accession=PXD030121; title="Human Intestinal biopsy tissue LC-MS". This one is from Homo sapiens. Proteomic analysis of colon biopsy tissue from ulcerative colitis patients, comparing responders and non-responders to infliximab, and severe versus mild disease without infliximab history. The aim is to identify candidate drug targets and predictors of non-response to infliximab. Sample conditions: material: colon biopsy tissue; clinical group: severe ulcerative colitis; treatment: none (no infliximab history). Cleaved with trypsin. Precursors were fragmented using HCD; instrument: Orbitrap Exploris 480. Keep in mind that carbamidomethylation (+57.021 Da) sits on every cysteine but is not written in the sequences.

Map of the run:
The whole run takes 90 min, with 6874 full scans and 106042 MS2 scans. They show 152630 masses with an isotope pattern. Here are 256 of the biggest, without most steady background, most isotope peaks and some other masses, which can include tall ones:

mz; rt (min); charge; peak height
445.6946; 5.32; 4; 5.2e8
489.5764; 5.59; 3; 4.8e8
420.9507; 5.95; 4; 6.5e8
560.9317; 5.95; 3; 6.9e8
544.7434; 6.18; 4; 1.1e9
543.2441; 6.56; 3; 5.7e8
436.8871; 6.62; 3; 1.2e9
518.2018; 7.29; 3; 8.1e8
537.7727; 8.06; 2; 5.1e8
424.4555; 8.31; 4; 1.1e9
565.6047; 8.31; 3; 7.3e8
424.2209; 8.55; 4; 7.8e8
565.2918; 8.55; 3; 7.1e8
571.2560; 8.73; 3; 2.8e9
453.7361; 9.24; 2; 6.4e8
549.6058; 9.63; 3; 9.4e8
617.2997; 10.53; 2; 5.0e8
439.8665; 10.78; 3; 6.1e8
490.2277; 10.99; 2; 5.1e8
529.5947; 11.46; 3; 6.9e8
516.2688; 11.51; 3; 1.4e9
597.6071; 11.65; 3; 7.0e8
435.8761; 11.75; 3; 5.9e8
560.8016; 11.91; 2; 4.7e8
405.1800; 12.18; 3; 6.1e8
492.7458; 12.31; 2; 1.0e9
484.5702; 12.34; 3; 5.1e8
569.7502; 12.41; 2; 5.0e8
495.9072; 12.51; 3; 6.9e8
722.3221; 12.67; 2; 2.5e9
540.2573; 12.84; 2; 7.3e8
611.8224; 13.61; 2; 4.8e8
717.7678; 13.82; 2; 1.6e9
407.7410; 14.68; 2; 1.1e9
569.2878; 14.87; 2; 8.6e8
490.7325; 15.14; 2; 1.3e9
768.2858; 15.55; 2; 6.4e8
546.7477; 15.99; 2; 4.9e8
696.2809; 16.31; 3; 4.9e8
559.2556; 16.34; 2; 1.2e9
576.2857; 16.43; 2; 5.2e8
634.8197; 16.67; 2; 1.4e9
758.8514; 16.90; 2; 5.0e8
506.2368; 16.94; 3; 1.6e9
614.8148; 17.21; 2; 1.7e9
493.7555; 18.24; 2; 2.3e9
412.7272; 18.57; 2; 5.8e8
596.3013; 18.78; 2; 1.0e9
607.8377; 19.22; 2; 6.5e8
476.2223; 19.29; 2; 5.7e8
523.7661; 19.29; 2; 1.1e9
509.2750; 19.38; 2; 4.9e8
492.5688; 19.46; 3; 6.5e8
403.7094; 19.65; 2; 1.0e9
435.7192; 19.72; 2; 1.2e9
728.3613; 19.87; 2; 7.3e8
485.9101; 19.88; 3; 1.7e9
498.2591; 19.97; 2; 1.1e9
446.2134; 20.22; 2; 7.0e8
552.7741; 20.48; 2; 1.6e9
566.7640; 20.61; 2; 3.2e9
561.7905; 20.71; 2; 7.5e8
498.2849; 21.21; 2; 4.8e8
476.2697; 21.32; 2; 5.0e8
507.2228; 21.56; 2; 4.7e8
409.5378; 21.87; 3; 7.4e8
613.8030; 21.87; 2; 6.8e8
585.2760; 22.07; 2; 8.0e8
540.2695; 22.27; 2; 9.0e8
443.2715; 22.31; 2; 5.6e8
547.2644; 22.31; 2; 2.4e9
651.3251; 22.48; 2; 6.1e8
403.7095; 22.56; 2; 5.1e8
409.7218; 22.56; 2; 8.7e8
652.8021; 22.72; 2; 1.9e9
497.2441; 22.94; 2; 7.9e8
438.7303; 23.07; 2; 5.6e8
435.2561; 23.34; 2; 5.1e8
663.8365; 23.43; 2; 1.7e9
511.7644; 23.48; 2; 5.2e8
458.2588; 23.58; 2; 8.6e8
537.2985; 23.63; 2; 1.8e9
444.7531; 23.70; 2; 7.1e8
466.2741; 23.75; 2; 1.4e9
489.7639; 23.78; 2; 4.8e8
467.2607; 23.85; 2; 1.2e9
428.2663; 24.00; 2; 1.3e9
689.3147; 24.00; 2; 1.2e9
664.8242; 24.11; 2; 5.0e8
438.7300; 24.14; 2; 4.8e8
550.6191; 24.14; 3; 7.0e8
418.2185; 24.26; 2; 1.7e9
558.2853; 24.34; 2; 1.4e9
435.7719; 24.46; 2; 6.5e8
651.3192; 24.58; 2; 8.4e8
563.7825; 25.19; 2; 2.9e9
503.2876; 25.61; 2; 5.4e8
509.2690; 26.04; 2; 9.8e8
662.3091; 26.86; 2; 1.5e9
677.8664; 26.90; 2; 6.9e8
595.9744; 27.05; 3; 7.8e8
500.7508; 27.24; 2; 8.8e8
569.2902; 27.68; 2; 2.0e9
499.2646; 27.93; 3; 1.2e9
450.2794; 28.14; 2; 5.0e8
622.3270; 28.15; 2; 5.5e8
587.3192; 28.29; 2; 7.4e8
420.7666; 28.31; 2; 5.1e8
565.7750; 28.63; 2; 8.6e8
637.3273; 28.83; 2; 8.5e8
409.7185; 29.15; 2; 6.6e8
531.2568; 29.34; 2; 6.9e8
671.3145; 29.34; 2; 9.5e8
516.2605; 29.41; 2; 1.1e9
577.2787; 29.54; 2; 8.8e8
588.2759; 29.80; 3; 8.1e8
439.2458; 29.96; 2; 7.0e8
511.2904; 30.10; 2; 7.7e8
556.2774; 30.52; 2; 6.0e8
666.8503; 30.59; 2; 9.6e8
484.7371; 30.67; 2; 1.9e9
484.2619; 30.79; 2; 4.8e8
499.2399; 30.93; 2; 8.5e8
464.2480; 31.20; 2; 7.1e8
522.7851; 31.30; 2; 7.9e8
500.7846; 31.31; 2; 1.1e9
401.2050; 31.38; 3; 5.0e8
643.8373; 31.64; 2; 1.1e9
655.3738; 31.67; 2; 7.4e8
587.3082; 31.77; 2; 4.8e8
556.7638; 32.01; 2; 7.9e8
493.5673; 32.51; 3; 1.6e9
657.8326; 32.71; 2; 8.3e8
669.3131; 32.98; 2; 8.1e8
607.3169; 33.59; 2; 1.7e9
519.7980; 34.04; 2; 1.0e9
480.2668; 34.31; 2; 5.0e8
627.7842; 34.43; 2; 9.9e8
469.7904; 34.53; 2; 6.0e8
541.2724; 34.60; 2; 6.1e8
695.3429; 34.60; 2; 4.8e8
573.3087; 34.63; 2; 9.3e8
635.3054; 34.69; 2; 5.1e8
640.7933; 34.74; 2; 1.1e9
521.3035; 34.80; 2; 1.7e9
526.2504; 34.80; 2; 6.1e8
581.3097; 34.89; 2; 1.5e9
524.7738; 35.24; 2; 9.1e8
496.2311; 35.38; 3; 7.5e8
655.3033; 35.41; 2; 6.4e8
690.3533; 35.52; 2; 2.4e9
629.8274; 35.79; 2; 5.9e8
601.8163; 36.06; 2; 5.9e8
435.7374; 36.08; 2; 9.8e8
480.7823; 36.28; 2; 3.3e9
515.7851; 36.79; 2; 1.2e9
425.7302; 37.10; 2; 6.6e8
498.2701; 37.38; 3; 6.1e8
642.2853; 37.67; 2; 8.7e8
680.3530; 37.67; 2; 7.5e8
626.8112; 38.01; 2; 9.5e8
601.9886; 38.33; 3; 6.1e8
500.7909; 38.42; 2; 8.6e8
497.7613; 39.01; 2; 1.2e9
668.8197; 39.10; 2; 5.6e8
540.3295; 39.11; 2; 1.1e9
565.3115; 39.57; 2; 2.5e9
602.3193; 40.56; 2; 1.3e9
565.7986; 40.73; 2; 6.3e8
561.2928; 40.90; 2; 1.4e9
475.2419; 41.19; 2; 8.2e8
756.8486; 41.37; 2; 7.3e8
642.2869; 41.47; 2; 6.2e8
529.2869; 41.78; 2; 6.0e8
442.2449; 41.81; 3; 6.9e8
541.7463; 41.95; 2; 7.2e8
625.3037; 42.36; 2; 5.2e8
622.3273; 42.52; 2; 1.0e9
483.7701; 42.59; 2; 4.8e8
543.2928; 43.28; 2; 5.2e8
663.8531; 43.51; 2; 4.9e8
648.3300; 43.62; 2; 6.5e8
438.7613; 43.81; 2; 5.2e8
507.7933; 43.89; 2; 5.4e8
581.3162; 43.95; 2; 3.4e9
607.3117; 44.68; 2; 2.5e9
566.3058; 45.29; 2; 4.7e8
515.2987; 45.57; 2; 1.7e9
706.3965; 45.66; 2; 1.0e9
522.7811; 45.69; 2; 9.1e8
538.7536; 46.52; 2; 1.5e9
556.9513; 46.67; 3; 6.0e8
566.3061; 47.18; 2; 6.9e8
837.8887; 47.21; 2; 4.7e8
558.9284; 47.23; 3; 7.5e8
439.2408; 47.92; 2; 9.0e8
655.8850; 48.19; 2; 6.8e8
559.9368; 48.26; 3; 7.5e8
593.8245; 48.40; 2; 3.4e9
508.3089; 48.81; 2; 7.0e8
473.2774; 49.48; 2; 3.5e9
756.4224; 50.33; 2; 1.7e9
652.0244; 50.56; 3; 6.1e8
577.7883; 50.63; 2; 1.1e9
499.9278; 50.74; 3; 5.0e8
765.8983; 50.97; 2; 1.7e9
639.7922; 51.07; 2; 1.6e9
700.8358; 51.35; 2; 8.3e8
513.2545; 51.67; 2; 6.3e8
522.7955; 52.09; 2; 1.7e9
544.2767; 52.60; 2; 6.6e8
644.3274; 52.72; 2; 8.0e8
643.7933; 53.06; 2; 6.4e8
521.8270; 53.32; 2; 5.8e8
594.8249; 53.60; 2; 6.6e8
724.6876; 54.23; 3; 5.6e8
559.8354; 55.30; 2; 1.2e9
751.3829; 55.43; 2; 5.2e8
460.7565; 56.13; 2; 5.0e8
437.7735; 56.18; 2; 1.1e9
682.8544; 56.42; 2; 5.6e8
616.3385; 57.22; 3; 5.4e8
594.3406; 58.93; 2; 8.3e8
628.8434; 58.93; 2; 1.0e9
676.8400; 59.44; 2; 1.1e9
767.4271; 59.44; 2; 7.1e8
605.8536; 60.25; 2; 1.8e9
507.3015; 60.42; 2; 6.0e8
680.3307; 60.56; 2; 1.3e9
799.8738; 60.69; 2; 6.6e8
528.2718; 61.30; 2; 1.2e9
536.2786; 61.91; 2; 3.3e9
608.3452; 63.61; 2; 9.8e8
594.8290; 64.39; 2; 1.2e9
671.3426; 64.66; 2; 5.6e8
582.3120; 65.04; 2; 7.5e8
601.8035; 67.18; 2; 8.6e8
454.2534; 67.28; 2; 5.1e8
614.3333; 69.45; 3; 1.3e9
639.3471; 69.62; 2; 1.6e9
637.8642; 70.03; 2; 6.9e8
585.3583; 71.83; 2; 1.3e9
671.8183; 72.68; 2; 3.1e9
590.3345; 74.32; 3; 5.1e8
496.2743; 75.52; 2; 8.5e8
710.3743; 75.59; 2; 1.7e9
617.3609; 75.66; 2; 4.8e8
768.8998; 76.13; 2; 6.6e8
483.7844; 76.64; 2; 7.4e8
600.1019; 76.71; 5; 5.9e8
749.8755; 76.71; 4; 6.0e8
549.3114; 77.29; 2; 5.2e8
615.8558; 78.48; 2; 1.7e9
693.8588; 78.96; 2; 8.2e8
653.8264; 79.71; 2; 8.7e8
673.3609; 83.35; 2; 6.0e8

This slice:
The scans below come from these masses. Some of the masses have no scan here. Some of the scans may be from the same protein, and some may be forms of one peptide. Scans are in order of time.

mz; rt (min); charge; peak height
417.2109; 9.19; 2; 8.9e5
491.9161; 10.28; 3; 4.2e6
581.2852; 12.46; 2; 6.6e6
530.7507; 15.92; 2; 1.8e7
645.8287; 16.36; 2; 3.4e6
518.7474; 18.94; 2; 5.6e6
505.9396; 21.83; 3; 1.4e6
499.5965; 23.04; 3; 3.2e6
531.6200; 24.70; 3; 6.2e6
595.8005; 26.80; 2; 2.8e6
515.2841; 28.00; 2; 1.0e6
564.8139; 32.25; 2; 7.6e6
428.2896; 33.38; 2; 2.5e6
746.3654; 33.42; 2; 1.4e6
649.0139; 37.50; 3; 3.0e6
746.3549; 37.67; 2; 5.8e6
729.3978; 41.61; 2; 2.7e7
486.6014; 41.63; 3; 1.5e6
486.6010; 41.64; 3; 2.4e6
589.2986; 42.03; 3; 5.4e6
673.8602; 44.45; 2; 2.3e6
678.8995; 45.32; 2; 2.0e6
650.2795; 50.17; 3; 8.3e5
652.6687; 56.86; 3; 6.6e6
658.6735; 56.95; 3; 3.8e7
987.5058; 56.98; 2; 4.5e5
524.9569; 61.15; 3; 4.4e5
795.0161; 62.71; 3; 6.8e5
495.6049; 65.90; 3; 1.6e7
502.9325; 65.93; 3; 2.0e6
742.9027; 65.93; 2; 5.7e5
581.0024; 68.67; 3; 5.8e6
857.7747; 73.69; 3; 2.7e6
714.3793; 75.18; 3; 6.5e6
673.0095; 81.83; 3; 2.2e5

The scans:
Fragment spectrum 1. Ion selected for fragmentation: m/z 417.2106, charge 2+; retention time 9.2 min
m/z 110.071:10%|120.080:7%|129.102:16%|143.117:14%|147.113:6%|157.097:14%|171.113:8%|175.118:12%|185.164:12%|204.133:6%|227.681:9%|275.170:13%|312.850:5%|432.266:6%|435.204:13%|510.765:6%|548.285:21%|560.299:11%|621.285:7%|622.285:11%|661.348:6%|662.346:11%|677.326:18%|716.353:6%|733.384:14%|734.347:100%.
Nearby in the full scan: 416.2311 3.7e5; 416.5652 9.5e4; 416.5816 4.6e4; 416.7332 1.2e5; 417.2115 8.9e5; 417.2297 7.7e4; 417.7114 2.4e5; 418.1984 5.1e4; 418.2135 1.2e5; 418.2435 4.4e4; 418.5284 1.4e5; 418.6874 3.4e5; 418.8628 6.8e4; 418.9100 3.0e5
Ion assignments: 147.113 y1, 204.133 y2, 275.170 y3, 435.204 y4, 548.285 y5, 677.326 y6, 734.347 y7, 157.097 b2, 129.102 a2
Putative peptide: VGELCAGK (0.99)

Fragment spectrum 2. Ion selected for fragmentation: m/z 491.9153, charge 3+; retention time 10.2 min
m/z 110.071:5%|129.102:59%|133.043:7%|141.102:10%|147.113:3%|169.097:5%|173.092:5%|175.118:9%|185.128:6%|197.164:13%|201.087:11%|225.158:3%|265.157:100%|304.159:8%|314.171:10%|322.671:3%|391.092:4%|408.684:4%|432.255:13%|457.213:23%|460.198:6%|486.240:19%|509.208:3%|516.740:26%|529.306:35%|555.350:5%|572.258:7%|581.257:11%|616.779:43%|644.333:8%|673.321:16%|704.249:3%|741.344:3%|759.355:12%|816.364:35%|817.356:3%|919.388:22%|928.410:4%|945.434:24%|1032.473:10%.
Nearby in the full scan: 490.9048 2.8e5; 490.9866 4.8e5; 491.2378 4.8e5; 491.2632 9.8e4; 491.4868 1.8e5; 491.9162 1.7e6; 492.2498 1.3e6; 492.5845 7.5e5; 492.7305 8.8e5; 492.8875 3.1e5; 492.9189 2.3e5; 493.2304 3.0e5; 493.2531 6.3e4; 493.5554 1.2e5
Ion assignments: 175.118 y1, 304.159 y2, 432.255 y3, 529.306 y4, 265.157 y4++, 644.333 y5, 322.671 y5++, 759.355 y6, 919.388 y7, 460.198 y7++, 1032.473 y8, 516.740 y8++, 581.257 y9++, 616.779 y10++, 673.321 y11++, 555.350 b5, 945.434 b8, 741.344 y6-H2O, 572.258 y9-H2O++, 225.158 b2-NH3, 928.410 b8-NH3, 486.240 precursor-NH3+++, 173.092 int. AE-CO, 185.128 int. IA, 201.087 int. AE, 314.171 int. IAE, 391.092 int. CDD, 133.043 imm. C(cam)
Putative peptide: KIAELCDDPKER (0.99)

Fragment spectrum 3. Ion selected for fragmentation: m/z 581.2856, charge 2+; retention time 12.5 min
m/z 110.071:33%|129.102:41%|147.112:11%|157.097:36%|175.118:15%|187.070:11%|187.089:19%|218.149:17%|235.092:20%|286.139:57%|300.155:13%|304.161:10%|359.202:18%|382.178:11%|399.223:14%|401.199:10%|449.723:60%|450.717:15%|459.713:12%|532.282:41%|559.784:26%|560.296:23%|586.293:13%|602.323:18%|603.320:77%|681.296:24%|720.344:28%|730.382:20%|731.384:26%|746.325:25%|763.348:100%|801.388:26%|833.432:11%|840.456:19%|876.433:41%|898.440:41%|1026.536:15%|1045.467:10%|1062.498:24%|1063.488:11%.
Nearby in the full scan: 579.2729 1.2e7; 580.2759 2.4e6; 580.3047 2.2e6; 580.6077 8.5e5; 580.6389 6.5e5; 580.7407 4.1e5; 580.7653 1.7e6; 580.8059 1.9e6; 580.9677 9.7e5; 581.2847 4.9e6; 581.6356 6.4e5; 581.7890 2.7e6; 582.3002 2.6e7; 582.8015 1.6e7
Compared with scan 1, the neutral mass is about 328.15 Da heavier. Recurring here: scan 1's b2. Shifted by that mass: that scan's y2 to 532.282 (y4 here), y3 to 603.320 (y5 here), y4 to 763.348 (y6 here), y5 to 876.433 (y7 here), y7 to 1062.498 (y9 here).
Ion assignments: 175.118 y1, 304.161 y2, 532.282 y4, 603.320 y5, 763.348 y6, 382.178 y6++, 876.433 y7, 1062.498 y9, 157.097 b2, 286.139 b3, 399.223 b4, 586.293 y5-NH3, 746.325 y6-NH3, 1045.467 y9-NH3, 129.102 a2, 187.070 int. GE, 300.155 int. GEL
Putative peptide: VGELCAGK[Carbamyl]ER (0.90)

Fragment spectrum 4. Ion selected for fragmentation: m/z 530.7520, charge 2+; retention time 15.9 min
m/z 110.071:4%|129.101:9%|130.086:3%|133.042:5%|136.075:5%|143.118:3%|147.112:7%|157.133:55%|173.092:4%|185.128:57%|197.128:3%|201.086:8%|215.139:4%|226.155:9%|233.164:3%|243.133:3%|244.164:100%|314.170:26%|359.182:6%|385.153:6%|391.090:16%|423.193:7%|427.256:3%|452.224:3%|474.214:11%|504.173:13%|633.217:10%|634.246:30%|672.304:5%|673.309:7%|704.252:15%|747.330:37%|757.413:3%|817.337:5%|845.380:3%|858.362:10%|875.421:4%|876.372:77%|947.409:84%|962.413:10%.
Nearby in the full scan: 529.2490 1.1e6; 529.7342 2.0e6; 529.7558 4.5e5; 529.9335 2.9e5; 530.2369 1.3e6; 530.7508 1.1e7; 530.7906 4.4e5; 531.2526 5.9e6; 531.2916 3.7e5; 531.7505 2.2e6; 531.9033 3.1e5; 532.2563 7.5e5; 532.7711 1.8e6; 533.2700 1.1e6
Ion assignments: 147.112 y1, 244.164 y2, 474.214 y4, 634.246 y5, 747.330 y6, 876.372 y7, 947.409 y8, 185.128 b2, 314.170 b3, 427.256 b4, 817.337 b7, 129.101 y1-H2O, 130.086 y1-NH3, 226.155 y2-H2O, 858.362 y7-H2O, 157.133 a2, 173.092 int. AE-CO, 201.086 int. AE, 215.139 int. EL-CO, 243.133 int. EL, 391.090 int. CDD, 504.173 int. LCDD, 133.042 imm. C(cam)
Putative peptide: IAELCDDPK (0.99)

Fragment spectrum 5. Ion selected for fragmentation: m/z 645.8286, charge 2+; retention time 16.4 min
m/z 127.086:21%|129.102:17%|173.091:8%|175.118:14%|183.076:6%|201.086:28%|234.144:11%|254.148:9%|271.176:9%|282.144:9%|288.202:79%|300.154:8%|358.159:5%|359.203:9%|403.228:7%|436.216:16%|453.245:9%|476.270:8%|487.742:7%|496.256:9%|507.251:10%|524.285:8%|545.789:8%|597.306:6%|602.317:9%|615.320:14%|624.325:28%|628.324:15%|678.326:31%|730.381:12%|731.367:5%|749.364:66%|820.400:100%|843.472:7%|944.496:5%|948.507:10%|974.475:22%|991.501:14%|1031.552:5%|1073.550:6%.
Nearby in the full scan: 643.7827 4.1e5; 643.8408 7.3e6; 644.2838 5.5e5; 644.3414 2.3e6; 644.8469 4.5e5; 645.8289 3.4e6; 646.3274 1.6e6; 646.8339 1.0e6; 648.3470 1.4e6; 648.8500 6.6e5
Ion assignments: 234.144 y2, 476.270 y4, 678.326 y6, 749.364 y7, 820.400 y8, 991.501 y9, 496.256 y9++, 545.789 y10++, 201.086 b2, 300.154 b3, 129.102 y1-H2O, 974.475 y9-NH3, 487.742 y9-NH3++, 1073.550 y10-NH3, 183.076 b2-H2O, 282.144 b3-H2O, 453.245 b4-H2O, 524.285 b5-H2O, 173.091 a2, 271.176 int. VK[Carbamyl], 358.159 int. DEL
Putative peptide: EAVK[Carbamyl]AASDELSK (0.90)

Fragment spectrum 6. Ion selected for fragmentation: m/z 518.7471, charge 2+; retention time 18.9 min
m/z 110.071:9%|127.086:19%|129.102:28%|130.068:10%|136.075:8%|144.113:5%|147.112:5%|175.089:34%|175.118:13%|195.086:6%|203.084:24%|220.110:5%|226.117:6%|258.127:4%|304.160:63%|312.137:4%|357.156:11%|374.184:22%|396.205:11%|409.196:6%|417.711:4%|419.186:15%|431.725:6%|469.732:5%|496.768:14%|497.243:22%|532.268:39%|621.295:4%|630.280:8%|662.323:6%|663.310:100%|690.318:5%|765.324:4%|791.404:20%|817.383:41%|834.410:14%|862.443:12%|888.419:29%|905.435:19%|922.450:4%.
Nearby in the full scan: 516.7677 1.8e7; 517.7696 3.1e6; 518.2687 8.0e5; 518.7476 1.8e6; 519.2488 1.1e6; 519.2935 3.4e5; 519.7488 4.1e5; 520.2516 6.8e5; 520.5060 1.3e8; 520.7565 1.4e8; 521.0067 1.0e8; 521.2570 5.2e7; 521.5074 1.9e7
Ion assignments: 175.118 y1, 304.160 y2, 419.186 y3, 532.268 y4, 663.310 y5, 834.410 y6, 417.711 y6++, 203.084 b2, 374.184 b3, 258.127 y4-NH3++, 817.383 y6-NH3, 409.196 y6-NH3++, 888.419 y7-NH3, 357.156 b3-NH3, 175.089 a2
Putative peptide: MAK[Carbamyl]MIDER (0.80); else [Carbamyl]-MAKMIDER (0.10)
Localization is not certain.

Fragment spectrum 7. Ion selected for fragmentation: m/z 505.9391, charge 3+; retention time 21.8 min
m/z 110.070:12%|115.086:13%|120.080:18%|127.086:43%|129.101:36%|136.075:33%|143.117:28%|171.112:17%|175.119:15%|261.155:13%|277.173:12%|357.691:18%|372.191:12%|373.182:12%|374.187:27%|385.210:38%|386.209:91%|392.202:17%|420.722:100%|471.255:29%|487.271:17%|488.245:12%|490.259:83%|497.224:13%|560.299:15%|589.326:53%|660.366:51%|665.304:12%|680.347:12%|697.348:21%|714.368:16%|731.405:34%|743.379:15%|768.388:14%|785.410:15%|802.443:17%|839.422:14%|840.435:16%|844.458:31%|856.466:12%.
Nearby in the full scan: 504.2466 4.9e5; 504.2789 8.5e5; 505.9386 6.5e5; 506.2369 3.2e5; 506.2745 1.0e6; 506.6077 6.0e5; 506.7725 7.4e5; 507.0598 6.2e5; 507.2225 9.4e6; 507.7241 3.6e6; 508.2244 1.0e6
Ion assignments: 261.155 y2, 490.259 y5, 589.326 y6, 660.366 y7, 731.405 y8, 802.443 y9, 487.271 y10++, 171.112 b2, 714.368 b7, 357.691 b7++, 785.410 b8, 856.466 b9, 129.101 y1-H2O, 697.348 b7-NH3, 768.388 b8-NH3, 839.422 b9-NH3, 143.117 a2
Putative peptide: LGATAEK[Carbamyl]AAAVGTANK (0.90)

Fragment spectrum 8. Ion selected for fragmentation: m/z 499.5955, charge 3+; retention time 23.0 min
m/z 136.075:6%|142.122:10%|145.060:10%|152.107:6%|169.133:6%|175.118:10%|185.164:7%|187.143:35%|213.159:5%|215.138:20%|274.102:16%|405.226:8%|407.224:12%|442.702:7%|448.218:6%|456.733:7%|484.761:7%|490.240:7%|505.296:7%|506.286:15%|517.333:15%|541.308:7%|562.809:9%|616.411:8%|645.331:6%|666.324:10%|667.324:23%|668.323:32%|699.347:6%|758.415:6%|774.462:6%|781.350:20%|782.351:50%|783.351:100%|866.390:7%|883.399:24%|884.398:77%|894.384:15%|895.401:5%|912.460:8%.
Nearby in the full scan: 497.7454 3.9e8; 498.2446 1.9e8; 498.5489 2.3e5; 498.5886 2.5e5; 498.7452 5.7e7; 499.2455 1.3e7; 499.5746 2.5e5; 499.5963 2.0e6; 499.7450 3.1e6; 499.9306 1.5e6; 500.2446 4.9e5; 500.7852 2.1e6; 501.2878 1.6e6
Ion assignments: 175.118 y1, 699.347 y5, 912.460 y7, 456.733 y7++, 562.809 y9++, 145.060 b2, 274.102 b3, 448.218 y7-NH3++
Putative peptide: SGEVLVNVK[Carbamyl]EHSR (0.40)

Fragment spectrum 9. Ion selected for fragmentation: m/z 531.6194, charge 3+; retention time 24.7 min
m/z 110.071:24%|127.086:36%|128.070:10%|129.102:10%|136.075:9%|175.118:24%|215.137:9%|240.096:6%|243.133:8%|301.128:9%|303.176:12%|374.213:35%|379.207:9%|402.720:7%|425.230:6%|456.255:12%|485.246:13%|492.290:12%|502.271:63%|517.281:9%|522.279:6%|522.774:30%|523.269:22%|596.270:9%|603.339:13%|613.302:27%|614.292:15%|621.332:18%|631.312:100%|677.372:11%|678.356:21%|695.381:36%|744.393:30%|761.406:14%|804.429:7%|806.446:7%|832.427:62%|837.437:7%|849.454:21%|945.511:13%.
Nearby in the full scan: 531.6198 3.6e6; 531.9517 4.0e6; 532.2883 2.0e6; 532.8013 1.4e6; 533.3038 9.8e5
Ion assignments: 175.118 y1, 303.176 y2, 374.213 y3, 502.271 y4, 631.312 y5, 744.393 y6, 761.406 y13++, 379.207 b4, 492.290 b5, 621.332 b6, 678.356 b7, 849.454 b8, 425.230 b8++, 485.246 y4-NH3, 613.302 y5-H2O, 614.292 y5-NH3, 832.427 b8-NH3, 945.511 b9-NH3, 215.137 int. LE-CO, 243.133 int. LE, 110.071 imm. H
Putative peptide: AAVHLEGK[Carbamyl]IEQAQR (0.90)

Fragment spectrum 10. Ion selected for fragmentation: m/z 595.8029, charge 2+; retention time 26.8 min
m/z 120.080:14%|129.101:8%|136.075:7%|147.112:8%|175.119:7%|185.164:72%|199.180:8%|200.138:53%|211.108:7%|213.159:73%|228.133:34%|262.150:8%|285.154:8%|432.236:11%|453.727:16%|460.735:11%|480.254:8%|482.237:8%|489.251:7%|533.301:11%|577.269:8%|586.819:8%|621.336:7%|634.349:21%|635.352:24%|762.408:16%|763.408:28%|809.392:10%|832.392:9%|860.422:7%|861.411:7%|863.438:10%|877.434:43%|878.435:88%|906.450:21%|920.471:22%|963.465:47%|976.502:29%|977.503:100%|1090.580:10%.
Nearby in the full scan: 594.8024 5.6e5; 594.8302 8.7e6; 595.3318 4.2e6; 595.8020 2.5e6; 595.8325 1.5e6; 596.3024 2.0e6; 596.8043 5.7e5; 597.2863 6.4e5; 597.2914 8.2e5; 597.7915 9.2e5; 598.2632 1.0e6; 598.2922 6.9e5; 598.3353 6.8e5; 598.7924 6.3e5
Ion assignments: 147.112 y1, 621.336 y5, 809.392 y7, 906.450 y8, 453.727 y8++, 963.465 y9, 482.237 y9++, 228.133 b2, 285.154 b3, 129.101 y1-H2O, 211.108 b2-NH3, 200.138 a2
Putative peptide: NLGPGMTK[Carbamyl]MAK (0.85)

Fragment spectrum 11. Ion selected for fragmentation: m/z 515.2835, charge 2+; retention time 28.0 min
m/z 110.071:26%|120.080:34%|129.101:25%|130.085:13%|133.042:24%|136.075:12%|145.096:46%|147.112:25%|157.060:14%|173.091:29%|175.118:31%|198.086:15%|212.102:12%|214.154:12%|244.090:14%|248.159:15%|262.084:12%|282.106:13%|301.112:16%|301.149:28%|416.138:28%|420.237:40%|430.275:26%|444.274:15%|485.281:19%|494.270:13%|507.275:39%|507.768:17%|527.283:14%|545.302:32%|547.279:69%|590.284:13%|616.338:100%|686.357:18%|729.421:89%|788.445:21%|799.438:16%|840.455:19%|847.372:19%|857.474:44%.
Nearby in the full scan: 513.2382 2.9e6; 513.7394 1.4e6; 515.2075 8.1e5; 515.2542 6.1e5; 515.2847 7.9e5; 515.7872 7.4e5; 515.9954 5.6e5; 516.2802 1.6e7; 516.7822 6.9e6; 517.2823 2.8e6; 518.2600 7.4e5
Ion assignments: 175.118 y1, 430.275 y4, 545.302 y5, 616.338 y6, 729.421 y7, 857.474 y8, 173.091 b2, 301.149 b3, 840.455 y8-NH3, 420.237 y8-H2O++, 145.096 a2
Putative peptide: TAQLADLAAR (0.99)

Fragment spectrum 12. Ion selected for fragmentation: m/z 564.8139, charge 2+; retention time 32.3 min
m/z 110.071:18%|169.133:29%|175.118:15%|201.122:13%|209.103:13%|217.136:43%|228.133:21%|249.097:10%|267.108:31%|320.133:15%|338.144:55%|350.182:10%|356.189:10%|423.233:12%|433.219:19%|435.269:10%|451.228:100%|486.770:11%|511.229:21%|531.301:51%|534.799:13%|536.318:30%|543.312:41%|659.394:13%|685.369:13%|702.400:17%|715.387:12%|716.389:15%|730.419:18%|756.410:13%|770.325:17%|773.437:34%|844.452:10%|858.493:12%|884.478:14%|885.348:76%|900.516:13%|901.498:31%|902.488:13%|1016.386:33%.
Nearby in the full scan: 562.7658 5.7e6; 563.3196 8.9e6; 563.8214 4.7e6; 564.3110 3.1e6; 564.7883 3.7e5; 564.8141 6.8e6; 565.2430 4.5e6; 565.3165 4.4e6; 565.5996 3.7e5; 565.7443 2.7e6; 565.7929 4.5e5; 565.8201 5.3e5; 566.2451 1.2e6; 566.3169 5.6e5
Ion assignments: 175.118 y1, 531.301 y4, 702.400 y5, 773.437 y6, 901.498 y7, 228.133 b2, 356.189 b3, 685.369 y5-NH3, 756.410 y6-NH3
Putative peptide: LNQAK[Carbamyl]GWLR (0.90)

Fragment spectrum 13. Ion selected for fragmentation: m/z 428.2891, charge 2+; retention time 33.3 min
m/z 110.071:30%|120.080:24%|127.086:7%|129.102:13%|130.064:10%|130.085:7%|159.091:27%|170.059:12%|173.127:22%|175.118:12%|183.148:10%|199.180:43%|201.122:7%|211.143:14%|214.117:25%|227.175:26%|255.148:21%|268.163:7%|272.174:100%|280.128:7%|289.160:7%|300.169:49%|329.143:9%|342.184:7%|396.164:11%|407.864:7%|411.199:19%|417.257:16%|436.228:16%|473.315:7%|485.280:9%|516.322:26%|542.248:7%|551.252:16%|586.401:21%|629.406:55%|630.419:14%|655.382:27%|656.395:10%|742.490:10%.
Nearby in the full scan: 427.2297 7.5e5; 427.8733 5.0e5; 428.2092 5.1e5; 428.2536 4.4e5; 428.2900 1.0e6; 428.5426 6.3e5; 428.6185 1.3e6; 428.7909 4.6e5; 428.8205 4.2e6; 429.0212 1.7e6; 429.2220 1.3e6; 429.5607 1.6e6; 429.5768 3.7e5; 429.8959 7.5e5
Ion assignments: 175.118 y1, 417.257 y3, 516.322 y4, 629.406 y5, 742.490 y6, 227.175 b2, 199.180 a2
Putative peptide: ILLVAK[Carbamyl]R (0.90)

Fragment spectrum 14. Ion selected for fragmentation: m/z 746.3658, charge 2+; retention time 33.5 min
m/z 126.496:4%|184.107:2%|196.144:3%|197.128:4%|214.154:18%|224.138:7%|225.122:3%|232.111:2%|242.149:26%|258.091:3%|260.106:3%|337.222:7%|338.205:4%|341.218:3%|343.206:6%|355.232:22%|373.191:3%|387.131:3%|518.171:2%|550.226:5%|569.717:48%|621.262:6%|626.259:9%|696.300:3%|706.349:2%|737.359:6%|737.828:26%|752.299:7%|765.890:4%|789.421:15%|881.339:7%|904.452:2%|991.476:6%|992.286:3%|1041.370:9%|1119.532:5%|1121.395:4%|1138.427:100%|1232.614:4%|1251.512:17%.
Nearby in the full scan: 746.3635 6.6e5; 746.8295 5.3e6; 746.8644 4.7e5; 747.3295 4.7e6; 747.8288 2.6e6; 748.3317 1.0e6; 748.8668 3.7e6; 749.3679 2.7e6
Ion assignments: 343.206 y3, 789.421 y7, 904.452 y8, 991.476 y9, 1119.532 y10, 1232.614 y11, 260.106 b2, 373.191 b3, 232.111 a2, 737.359 precursor-H2O++
Putative peptide: QMLQSDPYSVPAR (0.90)

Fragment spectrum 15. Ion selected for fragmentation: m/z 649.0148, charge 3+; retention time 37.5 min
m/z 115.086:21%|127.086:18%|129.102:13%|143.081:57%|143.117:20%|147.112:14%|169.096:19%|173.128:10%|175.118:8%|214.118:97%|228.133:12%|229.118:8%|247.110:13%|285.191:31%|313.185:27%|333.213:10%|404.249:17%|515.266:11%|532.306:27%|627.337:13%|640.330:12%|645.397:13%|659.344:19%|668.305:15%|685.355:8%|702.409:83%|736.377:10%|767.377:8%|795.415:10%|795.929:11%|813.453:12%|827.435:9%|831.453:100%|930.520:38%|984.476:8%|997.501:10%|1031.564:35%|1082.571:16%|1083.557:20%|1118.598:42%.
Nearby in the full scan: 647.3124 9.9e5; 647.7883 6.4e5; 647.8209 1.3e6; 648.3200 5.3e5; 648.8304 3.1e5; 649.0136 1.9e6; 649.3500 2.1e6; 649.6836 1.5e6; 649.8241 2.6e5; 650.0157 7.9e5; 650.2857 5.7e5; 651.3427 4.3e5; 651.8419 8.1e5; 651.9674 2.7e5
Ion assignments: none
Putative peptide: unidentified

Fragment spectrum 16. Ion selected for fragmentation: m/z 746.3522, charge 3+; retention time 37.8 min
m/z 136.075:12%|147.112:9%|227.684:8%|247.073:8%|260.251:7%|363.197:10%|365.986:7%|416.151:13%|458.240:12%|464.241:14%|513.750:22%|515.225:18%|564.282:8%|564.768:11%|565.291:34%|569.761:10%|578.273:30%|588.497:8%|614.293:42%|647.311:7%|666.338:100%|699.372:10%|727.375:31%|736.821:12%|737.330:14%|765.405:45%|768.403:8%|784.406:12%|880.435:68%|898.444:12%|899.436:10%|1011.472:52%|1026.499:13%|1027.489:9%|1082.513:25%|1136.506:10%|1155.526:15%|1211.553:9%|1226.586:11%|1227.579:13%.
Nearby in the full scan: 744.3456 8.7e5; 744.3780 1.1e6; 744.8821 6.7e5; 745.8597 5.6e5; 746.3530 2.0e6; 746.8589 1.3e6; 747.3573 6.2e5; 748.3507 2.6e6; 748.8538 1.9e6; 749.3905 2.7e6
Ion assignments: 363.197 y3, 464.241 y4, 565.291 y5, 666.338 y6, 765.405 y7, 880.435 y8, 1011.472 y9, 1082.513 y10, 1211.553 y11, 416.151 b3, 515.225 b4, 614.293 b5, 727.375 b6, 784.406 b7, 898.444 b9, 1026.499 b10, 513.750 b10++, 1155.526 b11, 578.273 b11++, 1226.586 b12, 736.821 b14++, 569.761 b11-NH3++, 247.073 int. MD, 136.075 imm. Y, 737.330 b14++ isotope, 1227.579 b12 isotope
Putative peptide: YDHVVLGGGQEAMDVTTTSTR (0.99)

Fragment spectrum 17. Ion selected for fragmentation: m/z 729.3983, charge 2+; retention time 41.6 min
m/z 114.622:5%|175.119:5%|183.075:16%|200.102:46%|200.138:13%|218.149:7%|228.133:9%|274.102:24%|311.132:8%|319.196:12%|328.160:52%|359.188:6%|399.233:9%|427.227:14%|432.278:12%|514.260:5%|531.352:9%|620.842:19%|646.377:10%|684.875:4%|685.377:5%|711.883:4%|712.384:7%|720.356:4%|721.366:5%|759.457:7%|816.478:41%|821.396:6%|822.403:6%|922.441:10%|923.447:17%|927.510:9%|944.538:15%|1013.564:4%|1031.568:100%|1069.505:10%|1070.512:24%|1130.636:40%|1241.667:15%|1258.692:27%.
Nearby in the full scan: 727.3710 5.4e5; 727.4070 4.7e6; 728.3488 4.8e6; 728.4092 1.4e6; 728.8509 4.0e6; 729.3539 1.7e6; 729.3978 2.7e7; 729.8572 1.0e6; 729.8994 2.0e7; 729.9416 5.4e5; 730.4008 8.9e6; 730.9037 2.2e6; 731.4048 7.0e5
Ion assignments: 218.149 y2, 319.196 y3, 432.278 y4, 531.352 y5, 646.377 y6, 759.457 y7, 816.478 y8, 944.538 y9, 1031.568 y10, 1130.636 y11, 1258.692 y12, 200.102 b2, 328.160 b3, 427.227 b4, 514.260 b5, 200.138 y2-H2O, 927.510 y9-NH3, 1013.564 y10-H2O, 1241.667 y12-NH3, 620.842 y12-H2O++, 684.875 y13-H2O++, 183.075 b2-NH3, 311.132 b3-NH3, 399.233 a4, 228.133 int. QV, 685.377 y13-H2O++ isotope
Putative peptide: AQQVSQGLDVLTAK (0.99)
Further peaks fit a co-eluting peptide: TGDIFTTETSIDR (2+, m/z 728.35): 175.119 y1, 274.102 b3, 821.396 y7, 922.441 y8, 1069.505 y9

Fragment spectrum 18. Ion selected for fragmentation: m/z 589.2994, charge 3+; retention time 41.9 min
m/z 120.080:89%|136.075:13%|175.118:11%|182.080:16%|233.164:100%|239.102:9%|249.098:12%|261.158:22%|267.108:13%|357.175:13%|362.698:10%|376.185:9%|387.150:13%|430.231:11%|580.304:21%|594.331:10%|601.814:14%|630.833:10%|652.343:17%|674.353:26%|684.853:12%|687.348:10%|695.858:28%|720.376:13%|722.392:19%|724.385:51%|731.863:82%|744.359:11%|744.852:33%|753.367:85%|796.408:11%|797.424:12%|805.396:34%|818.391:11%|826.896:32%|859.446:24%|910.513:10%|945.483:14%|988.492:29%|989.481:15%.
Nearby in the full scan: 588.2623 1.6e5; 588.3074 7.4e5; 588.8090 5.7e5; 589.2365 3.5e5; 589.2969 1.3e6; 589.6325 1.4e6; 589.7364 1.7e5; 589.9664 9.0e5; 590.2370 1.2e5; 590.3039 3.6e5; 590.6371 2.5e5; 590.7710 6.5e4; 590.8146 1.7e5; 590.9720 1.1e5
Ion assignments: 175.118 y1, 594.331 y4, 722.392 y5, 859.446 y6, 430.231 y6++, 988.492 y7, 601.814 y9++, 652.343 y10++, 695.858 y11++, 753.367 y12++, 826.896 y13++, 261.158 b2, 376.185 b3, 687.348 y11-NH3++, 744.359 y12-H2O++, 744.852 y12-NH3++, 818.391 y13-NH3++, 233.164 a2, 249.098 int. EH-H2O, 267.108 int. EH, 120.080 imm. F
Putative peptide: LFDSTTLEHQK[Carbamyl]TFR (0.80)

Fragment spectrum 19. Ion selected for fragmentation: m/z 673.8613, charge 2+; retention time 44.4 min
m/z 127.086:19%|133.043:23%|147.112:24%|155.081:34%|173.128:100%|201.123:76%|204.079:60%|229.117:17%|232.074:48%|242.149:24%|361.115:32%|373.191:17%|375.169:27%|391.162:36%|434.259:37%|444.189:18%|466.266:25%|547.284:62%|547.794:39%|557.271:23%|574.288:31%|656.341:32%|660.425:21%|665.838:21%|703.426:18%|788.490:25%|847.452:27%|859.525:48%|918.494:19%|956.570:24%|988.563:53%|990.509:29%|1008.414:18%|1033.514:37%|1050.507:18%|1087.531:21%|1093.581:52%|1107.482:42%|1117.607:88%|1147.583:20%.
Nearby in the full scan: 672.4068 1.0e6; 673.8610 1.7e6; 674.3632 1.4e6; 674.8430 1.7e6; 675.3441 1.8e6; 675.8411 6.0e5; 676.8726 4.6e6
Ion assignments: 147.112 y1, 847.452 y7, 918.494 y8, 1033.514 y9, 201.123 b2, 173.128 a2
Putative peptide: SLLDASEEAIK[Carbamyl]K (0.40)

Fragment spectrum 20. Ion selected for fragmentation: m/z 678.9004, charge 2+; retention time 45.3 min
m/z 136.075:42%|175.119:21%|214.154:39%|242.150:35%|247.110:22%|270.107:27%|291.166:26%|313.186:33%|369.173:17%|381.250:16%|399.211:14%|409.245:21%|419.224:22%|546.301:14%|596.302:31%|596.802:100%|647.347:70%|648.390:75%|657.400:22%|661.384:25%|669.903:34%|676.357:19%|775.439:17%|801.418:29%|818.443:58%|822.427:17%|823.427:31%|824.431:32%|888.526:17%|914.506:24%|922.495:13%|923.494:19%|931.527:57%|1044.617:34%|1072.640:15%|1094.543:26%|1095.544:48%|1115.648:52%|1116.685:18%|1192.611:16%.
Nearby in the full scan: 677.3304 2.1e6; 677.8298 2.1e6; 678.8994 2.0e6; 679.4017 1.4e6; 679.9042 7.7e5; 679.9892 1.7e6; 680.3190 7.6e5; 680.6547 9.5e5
Ion assignments: 175.119 y1, 546.301 y5, 647.347 y6, 818.443 y7, 931.527 y8, 1044.617 y9, 1115.648 y10, 242.150 b2, 313.186 b3, 801.418 y7-NH3, 914.506 y8-NH3, 409.245 b4-NH3, 214.154 a2, 669.903 precursor-H2O++
Putative peptide: QLALLK[Carbamyl]TNSAVR (0.90)

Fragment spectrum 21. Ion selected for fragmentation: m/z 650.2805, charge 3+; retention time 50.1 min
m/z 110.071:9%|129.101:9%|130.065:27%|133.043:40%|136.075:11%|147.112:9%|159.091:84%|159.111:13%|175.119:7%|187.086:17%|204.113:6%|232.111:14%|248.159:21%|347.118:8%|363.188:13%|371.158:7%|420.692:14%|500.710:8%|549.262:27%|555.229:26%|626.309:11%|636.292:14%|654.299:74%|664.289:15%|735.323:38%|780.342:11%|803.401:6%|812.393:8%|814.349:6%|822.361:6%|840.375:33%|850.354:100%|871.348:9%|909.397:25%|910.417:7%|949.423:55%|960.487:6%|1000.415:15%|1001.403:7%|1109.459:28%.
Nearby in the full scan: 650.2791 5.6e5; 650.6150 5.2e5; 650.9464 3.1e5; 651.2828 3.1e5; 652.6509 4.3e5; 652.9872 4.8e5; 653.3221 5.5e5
Ion assignments: 147.112 y1, 248.159 y2, 363.188 y3, 549.262 y4, 664.289 y5, 735.323 y6, 850.354 y7, 949.423 y8, 1109.459 y9, 909.397 y16++, 555.229 b6, 654.299 b7, 840.375 b8, 420.692 b8++, 1000.415 b9, 500.710 b9++, 129.101 y1-H2O, 636.292 b7-H2O, 822.361 b8-H2O, 347.118 int. WC, 110.071 imm. H, 133.043 imm. C(cam), 159.091 imm. W
Putative peptide: MGHTGAVWCVDADWDTK (0.99)

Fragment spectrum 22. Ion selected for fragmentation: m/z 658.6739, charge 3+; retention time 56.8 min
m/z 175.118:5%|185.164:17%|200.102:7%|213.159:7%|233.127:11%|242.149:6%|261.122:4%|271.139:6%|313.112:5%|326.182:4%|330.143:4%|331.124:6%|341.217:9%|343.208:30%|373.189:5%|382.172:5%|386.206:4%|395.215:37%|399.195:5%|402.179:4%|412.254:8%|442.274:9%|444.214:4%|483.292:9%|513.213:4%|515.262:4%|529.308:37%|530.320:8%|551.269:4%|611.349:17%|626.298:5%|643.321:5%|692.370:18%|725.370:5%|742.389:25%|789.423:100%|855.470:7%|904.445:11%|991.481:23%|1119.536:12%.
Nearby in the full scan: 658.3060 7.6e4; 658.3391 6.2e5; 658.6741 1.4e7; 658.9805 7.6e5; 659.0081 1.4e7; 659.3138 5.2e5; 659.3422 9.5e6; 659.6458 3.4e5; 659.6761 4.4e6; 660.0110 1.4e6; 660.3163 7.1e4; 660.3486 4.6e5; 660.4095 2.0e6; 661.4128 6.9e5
Compared with scan 14, this peptide measures about 482.28 Da heavier. The peaks in common include that scan's y3, y7, y8, y9 and y10. Shifted by that mass: scan 14's b2 to 742.389 (b7 here), b3 to 855.470 (b8 here).
Ion assignments: 175.118 y1, 343.208 y3, 442.274 y4, 529.308 y5, 692.370 y6, 789.423 y7, 395.215 y7++, 904.445 y8, 991.481 y9, 1119.536 y10, 213.159 b2, 341.217 b3, 412.254 b4, 483.292 b5, 611.349 b6, 742.389 b7, 855.470 b8, 326.182 y3-NH3, 386.206 y7-H2O++, 444.214 y8-NH3++, 551.269 y10-H2O++, 725.370 b7-NH3, 185.164 a2, 200.102 int. QA, 233.127 int. PY-CO, 242.149 int. LQ, 261.122 int. PY, 271.139 int. QAA, 313.112 int. QSD-H2O, 331.124 int. QSD, 373.189 int. QML, 399.195 int. QAAQ, 402.179 int. AAQM
Putative peptide: LVQAAQMLQSDPYSVPAR (0.99)

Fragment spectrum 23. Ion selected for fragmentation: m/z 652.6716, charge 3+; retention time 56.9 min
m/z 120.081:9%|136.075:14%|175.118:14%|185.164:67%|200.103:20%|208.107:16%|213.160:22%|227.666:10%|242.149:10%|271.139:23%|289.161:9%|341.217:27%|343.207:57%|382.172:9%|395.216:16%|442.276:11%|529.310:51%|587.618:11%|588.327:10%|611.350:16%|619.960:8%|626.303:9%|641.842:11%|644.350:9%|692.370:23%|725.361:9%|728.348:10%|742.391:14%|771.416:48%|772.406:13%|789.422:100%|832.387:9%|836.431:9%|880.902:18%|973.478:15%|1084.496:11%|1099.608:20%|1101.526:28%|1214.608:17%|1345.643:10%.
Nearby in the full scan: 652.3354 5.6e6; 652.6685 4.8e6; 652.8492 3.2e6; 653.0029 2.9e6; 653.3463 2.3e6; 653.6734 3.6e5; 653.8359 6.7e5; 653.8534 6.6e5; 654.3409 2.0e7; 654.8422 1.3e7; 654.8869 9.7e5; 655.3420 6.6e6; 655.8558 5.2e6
Ion assignments: 175.118 y1, 343.207 y3, 442.276 y4, 529.310 y5, 692.370 y6, 789.422 y7, 395.216 y7++, 973.478 y9, 1101.526 y10, 1214.608 y11, 1345.643 y12, 213.160 b2, 341.217 b3, 611.350 b6, 742.391 b7, 771.416 y7-H2O, 772.406 y7-NH3, 1084.496 y10-NH3, 728.348 y13-H2O++, 725.361 b7-NH3, 185.164 a2, 200.103 int. QA, 242.149 int. LQ, 271.139 int. QAA, 136.075 imm. Y
Putative peptide: LVQAAQMLQSD[Dehydrated]PYSVPAR (0.50); else LVQAAQMLQS[Dehydrated]DPYSVPAR (0.40)
Localization is not certain.

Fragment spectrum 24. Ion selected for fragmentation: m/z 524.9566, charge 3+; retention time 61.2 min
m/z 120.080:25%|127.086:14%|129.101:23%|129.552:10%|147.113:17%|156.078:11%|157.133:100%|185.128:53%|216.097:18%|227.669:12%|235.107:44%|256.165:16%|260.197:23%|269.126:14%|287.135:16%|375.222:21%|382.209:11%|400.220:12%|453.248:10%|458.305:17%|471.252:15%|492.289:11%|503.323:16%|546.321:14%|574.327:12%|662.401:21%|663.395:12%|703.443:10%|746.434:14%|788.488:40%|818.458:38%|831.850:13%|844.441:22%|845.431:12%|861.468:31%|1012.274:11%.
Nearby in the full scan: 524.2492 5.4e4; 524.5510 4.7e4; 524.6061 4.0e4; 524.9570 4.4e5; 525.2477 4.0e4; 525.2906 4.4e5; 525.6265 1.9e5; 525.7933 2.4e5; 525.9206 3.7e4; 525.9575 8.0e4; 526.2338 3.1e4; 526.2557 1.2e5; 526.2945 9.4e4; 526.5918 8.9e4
Ion assignments: 147.113 y1, 260.197 y2, 375.222 y3, 546.321 y4, 746.434 y6, 861.468 y7, 185.128 b2, 256.165 b3, 471.252 b5, 129.101 y1-H2O, 844.441 y7-NH3, 453.248 b5-H2O, 157.133 a2, 216.097 int. SQ, 287.135 int. K[Carbamyl]D, 400.220 int. LK[Carbamyl]D
Putative peptide: ALASQLQDSLK[Carbamyl]DLK (0.90)

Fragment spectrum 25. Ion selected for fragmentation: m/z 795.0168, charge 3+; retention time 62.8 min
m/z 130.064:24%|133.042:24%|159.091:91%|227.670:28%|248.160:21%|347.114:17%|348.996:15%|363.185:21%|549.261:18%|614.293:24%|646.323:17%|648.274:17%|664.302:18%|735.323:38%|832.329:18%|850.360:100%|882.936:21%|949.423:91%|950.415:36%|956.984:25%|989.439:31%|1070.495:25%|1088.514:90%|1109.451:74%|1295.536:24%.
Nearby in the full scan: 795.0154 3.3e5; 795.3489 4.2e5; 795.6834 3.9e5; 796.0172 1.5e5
Compared with scan 21, this peptide measures about 434.21 Da heavier. The peaks in common include that scan's y2, y3, y4, y5, y6, y7, y8 and y9. Shifted by that mass: scan 21's b6 to 989.439 (b10 here), b7 to 1088.514 (b11 here).
Ion assignments: 248.160 y2, 363.185 y3, 549.261 y4, 664.302 y5, 735.323 y6, 850.360 y7, 949.423 y8, 1109.451 y9, 1295.536 y10, 648.274 y10++, 989.439 b10, 1088.514 b11, 1070.495 b11-H2O, 347.114 int. WC, 133.042 imm. C(cam), 159.091 imm. W
Putative peptide: LGTYMGHTGAVWCVDADWDTK (0.99)

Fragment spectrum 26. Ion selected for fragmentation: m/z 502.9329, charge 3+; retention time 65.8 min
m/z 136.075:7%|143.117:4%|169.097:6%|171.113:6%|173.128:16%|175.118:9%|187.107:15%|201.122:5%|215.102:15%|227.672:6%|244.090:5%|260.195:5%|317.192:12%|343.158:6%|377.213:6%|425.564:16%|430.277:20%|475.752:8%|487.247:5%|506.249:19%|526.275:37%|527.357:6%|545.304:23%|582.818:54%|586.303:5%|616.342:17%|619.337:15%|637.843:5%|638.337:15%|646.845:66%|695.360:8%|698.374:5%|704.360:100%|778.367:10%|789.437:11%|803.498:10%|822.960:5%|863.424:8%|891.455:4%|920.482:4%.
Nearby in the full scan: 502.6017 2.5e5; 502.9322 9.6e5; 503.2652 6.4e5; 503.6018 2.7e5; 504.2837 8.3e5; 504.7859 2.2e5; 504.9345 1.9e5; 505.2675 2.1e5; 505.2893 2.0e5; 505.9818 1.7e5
Ion assignments: none
Putative peptide: none found

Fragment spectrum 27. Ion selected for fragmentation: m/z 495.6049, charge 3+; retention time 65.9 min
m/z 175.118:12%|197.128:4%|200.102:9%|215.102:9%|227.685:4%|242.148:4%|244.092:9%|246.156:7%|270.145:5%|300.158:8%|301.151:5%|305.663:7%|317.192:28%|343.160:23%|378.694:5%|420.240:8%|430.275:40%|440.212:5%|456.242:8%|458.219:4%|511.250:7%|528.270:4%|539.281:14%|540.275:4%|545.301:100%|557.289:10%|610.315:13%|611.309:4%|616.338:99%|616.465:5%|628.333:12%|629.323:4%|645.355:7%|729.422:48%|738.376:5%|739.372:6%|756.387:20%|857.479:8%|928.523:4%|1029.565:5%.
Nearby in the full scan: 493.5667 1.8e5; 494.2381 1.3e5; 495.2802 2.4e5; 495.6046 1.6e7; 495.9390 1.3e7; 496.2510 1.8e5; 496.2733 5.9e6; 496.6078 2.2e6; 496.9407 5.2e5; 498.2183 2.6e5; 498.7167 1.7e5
Against scan 11, the neutral mass is about 455.24 Da heavier. The peaks in common include that scan's y1, y4, y5, y6, y7 and y8. Shifted by that mass: that scan's b2 to 628.333 (b6 here), b3 to 756.387 (b7 here).
Ion assignments: 175.118 y1, 246.156 y2, 317.192 y3, 430.275 y4, 545.301 y5, 616.338 y6, 729.422 y7, 857.479 y8, 928.523 y9, 1029.565 y10, 215.102 b2, 343.160 b3, 456.242 b4, 557.289 b5, 628.333 b6, 756.387 b7, 528.270 y5-NH3, 300.158 y6-NH3++, 420.240 y8-H2O++, 539.281 b5-H2O, 610.315 b6-H2O, 738.376 b7-H2O, 200.102 int. AQ, 242.148 int. QL, 244.092 int. DQ, 301.151 int. TAQ, 458.219 int. DQLT
Putative peptide: VDQLTAQLADLAAR (0.99)

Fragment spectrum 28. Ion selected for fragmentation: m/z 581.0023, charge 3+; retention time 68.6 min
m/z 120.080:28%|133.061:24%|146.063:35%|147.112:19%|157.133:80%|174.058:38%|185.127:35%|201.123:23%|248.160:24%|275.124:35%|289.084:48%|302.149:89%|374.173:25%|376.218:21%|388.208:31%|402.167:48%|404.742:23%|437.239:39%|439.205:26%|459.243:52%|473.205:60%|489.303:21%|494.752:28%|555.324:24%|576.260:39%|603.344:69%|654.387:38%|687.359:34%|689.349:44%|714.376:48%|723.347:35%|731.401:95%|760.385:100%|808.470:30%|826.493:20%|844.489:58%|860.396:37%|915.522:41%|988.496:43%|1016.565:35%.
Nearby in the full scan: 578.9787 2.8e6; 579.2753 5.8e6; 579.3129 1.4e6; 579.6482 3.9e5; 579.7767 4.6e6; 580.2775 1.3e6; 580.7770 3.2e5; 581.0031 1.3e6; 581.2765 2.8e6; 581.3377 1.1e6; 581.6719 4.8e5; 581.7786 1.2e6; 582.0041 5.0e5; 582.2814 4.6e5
Ion assignments: 147.112 y1, 248.160 y2, 376.218 y3, 489.303 y4, 603.344 y5, 731.401 y6, 844.489 y7, 915.522 y8, 1016.565 y9, 185.127 b2, 555.324 b5, 654.387 b6, 714.376 y6-NH3, 808.470 b8-H2O, 157.133 a2
Putative peptide: ALAK[Carbamyl]QVATALQNLQTK (0.90)

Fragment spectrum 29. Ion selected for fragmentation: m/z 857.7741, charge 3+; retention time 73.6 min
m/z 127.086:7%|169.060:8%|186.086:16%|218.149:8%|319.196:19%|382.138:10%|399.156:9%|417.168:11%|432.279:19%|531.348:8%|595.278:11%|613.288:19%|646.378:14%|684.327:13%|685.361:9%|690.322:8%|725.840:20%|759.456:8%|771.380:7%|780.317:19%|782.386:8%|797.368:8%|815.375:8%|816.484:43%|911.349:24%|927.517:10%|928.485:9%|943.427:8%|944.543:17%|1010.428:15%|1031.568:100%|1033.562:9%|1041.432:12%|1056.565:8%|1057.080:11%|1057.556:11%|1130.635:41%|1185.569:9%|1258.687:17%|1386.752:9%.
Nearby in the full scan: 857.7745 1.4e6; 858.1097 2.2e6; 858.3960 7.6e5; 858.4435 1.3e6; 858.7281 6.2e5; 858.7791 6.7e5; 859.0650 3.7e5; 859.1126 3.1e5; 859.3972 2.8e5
Compared with scan 17, the neutral mass is about 1113.52 Da heavier. Shared peaks include scan 17's y5, y6, y7, y8, y9, y10, y11 and y12.
Ion assignments: 218.149 y2, 319.196 y3, 432.279 y4, 531.348 y5, 646.378 y6, 759.456 y7, 816.484 y8, 944.543 y9, 1031.568 y10, 1130.635 y11, 1258.687 y12, 1386.752 y13, 186.086 b2, 417.168 b5, 613.288 b7, 684.327 b8, 815.375 b9, 943.427 b10, 1185.569 b12, 927.517 y9-NH3, 685.361 y13-NH3++, 169.060 b2-NH3, 399.156 b5-H2O, 595.278 b7-H2O
Putative peptide: GQGSSPVAMQK[Carbamyl]AQQVSQGLDVLTAK (0.90)

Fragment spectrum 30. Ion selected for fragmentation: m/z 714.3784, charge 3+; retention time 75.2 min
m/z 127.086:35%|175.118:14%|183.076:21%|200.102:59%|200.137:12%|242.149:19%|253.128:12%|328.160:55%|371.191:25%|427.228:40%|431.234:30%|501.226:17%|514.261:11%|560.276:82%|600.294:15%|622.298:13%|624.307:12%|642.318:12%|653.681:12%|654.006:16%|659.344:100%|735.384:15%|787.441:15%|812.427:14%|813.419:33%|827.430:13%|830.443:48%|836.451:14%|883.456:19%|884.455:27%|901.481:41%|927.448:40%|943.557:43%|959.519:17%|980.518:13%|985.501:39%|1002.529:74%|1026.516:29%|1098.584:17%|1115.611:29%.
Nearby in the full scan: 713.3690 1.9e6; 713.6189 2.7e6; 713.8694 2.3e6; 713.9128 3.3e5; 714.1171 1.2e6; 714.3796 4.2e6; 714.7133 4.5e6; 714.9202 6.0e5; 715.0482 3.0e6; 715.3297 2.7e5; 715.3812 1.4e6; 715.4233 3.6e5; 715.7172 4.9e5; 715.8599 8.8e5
Against scan 17, this peptide measures about 683.33 Da heavier. Shared peaks include scan 17's b2, b3, b4 and b5. Shifted by that mass: scan 17's y2 to 901.481 (y8 here), y3 to 1002.529 (y9 here), y4 to 1115.611 (y10 here).
Ion assignments: 175.118 y1, 431.234 y4, 560.276 y5, 659.344 y6, 830.443 y7, 901.481 y8, 1002.529 y9, 1115.611 y10, 200.102 b2, 328.160 b3, 427.228 b4, 514.261 b5, 642.318 b6, 812.427 b8, 927.448 b9, 1026.516 b10, 813.419 y7-NH3, 884.455 y8-NH3, 985.501 y9-NH3, 1098.584 y10-NH3, 183.076 b2-NH3, 624.307 b6-H2O
Putative peptide: AQQVSQGLDVLTAK[Carbamyl]VENAAR (0.90)

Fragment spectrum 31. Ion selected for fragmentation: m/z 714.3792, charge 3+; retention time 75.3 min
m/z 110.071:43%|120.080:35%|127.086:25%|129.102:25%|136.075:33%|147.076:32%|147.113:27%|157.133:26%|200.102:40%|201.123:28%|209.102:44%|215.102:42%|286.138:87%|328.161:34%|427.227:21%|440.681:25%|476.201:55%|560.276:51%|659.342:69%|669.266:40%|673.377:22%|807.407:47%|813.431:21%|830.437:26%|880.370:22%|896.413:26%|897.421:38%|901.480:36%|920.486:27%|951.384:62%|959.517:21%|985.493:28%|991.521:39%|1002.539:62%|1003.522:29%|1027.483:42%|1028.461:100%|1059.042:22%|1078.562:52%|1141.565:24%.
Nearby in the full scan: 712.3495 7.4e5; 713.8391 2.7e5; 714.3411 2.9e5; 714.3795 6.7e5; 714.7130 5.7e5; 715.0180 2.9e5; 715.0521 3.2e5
Ion assignments: 560.276 y5, 659.342 y6, 830.437 y7, 901.480 y8, 1002.539 y9, 200.102 b2, 328.161 b3, 427.227 b4, 813.431 y7-NH3, 985.493 y9-NH3, 286.138 int. GLD
Putative peptide: AQQVSQGLDVLTAK[Carbamyl]VENAAR (0.40)

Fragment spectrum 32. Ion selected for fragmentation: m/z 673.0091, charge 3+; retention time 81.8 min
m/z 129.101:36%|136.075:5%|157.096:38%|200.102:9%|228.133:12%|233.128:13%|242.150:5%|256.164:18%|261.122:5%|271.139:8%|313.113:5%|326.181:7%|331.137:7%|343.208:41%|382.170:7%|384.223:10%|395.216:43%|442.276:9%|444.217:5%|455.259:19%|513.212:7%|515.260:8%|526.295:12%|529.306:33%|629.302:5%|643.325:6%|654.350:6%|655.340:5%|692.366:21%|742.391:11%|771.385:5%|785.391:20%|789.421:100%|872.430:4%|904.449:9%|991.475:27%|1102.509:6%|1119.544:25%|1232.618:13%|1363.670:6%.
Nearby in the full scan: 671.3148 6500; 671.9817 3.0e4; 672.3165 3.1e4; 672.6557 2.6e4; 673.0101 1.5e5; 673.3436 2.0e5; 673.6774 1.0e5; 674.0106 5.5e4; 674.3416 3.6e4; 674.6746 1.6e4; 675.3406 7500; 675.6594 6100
Compared with scan 22, the neutral mass is about 43.01 Da heavier. Recurring here: that scan's y4, y5, y6, y7, y7++, y8, y9 and y10. Moved by the same mass: scan 22's b2 to 256.164, b3 to 384.223, b4 to 455.259, b5 to 526.295, b6 to 654.350.
Ion assignments: 343.208 y3, 442.276 y4, 529.306 y5, 692.366 y6, 789.421 y7, 395.216 y7++, 904.449 y8, 991.475 y9, 1119.544 y10, 1232.618 y11, 1363.670 y12, 157.096 b1, 256.164 b2, 384.223 b3, 455.259 b4, 526.295 b5, 654.350 b6, 785.391 b7, 326.181 y3-NH3, 444.217 y8-NH3++, 1102.509 y10-NH3, 872.430 y16-H2O++, 129.101 a1, 200.102 int. QA, 228.133 int. VQ, 233.128 int. PY-CO, 242.150 int. LQ, 261.122 int. PY, 271.139 int. QAA, 136.075 imm. Y
Putative peptide: [Carbamyl]-LVQAAQMLQSDPYSVPAR (0.90)

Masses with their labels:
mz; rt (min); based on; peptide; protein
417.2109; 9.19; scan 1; VGELCAGK; VCL
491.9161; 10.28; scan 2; KIAELCDDPKER; VCL
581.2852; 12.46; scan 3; VGELCAGK[Carbamyl]ER; VCL
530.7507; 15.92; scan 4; IAELCDDPK; VCL
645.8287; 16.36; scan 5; EAVK[Carbamyl]AASDELSK; VCL
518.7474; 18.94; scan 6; MAK[Carbamyl]MIDER (site uncertain); VCL
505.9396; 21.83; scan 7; LGATAEK[Carbamyl]AAAVGTANK; VCL
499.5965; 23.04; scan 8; SGEVLVNVK[Carbamyl]EHSR (only a guess); EIF3I, if the peptide is right
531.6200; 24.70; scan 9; AAVHLEGK[Carbamyl]IEQAQR; VCL
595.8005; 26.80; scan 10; NLGPGMTK[Carbamyl]MAK; VCL
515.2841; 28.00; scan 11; TAQLADLAAR; VCL
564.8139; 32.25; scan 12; LNQAK[Carbamyl]GWLR; VCL
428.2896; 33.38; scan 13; ILLVAK[Carbamyl]R; VCL
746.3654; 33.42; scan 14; QMLQSDPYSVPAR; VCL
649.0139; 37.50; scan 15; unlabelled; -
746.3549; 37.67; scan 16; YDHVVLGGGQEAMDVTTTSTR; EIF3I
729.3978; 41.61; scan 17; AQQVSQGLDVLTAK; VCL
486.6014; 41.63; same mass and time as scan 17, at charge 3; AQQVSQGLDVLTAK; VCL
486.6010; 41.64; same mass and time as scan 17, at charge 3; AQQVSQGLDVLTAK; VCL
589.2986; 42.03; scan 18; LFDSTTLEHQK[Carbamyl]TFR (uncertain); EIF3I, if the peptide is right
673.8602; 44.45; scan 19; SLLDASEEAIK[Carbamyl]K (only a guess); VCL, if the peptide is right
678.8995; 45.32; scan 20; QLALLK[Carbamyl]TNSAVR; EIF3I
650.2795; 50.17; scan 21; MGHTGAVWCVDADWDTK; EIF3I
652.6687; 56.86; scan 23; LVQAAQMLQSD[Dehydrated]PYSVPAR (site uncertain); VCL
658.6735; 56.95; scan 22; LVQAAQMLQSDPYSVPAR; VCL
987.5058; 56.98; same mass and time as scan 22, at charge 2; LVQAAQMLQSDPYSVPAR; VCL
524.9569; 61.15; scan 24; ALASQLQDSLK[Carbamyl]DLK; VCL
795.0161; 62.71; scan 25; LGTYMGHTGAVWCVDADWDTK; EIF3I
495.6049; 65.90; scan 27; VDQLTAQLADLAAR; VCL
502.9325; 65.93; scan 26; unlabelled; -
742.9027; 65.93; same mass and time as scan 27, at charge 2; VDQLTAQLADLAAR; VCL
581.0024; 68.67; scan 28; ALAK[Carbamyl]QVATALQNLQTK; VCL
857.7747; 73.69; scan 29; GQGSSPVAMQK[Carbamyl]AQQVSQGLDVLTAK; VCL
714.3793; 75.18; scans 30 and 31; AQQVSQGLDVLTAK[Carbamyl]VENAAR; VCL
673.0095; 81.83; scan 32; [Carbamyl]-LVQAAQMLQSDPYSVPAR; VCL

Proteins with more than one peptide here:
- Scans 1, 2, 3, 4, 5, 6, 7, 9, 10, 11, 12, 13, 14, 17, 22, 23, 24, 27, 28, 29, 30 and 32: 20 peptides of Vinculin (VCL, P18206). These scans cover residues 88-105, 163-178, 277-285, 309-318, 342-372, 417-428, 461-476, 489-502, 548-561, 571-584, 640-655, 763-769 and 781-792 of its 1134 residues. Scans 19 and 31 may belong here too.
- Scans 16, 20, 21 and 25: 4 peptides of Eukaryotic translation initiation factor 3 subunit I (EIF3I, Q13347). These scans cover residues 45-65, 86-97 and 241-261 of its 325 residues. Scans 8 and 18 may belong here too.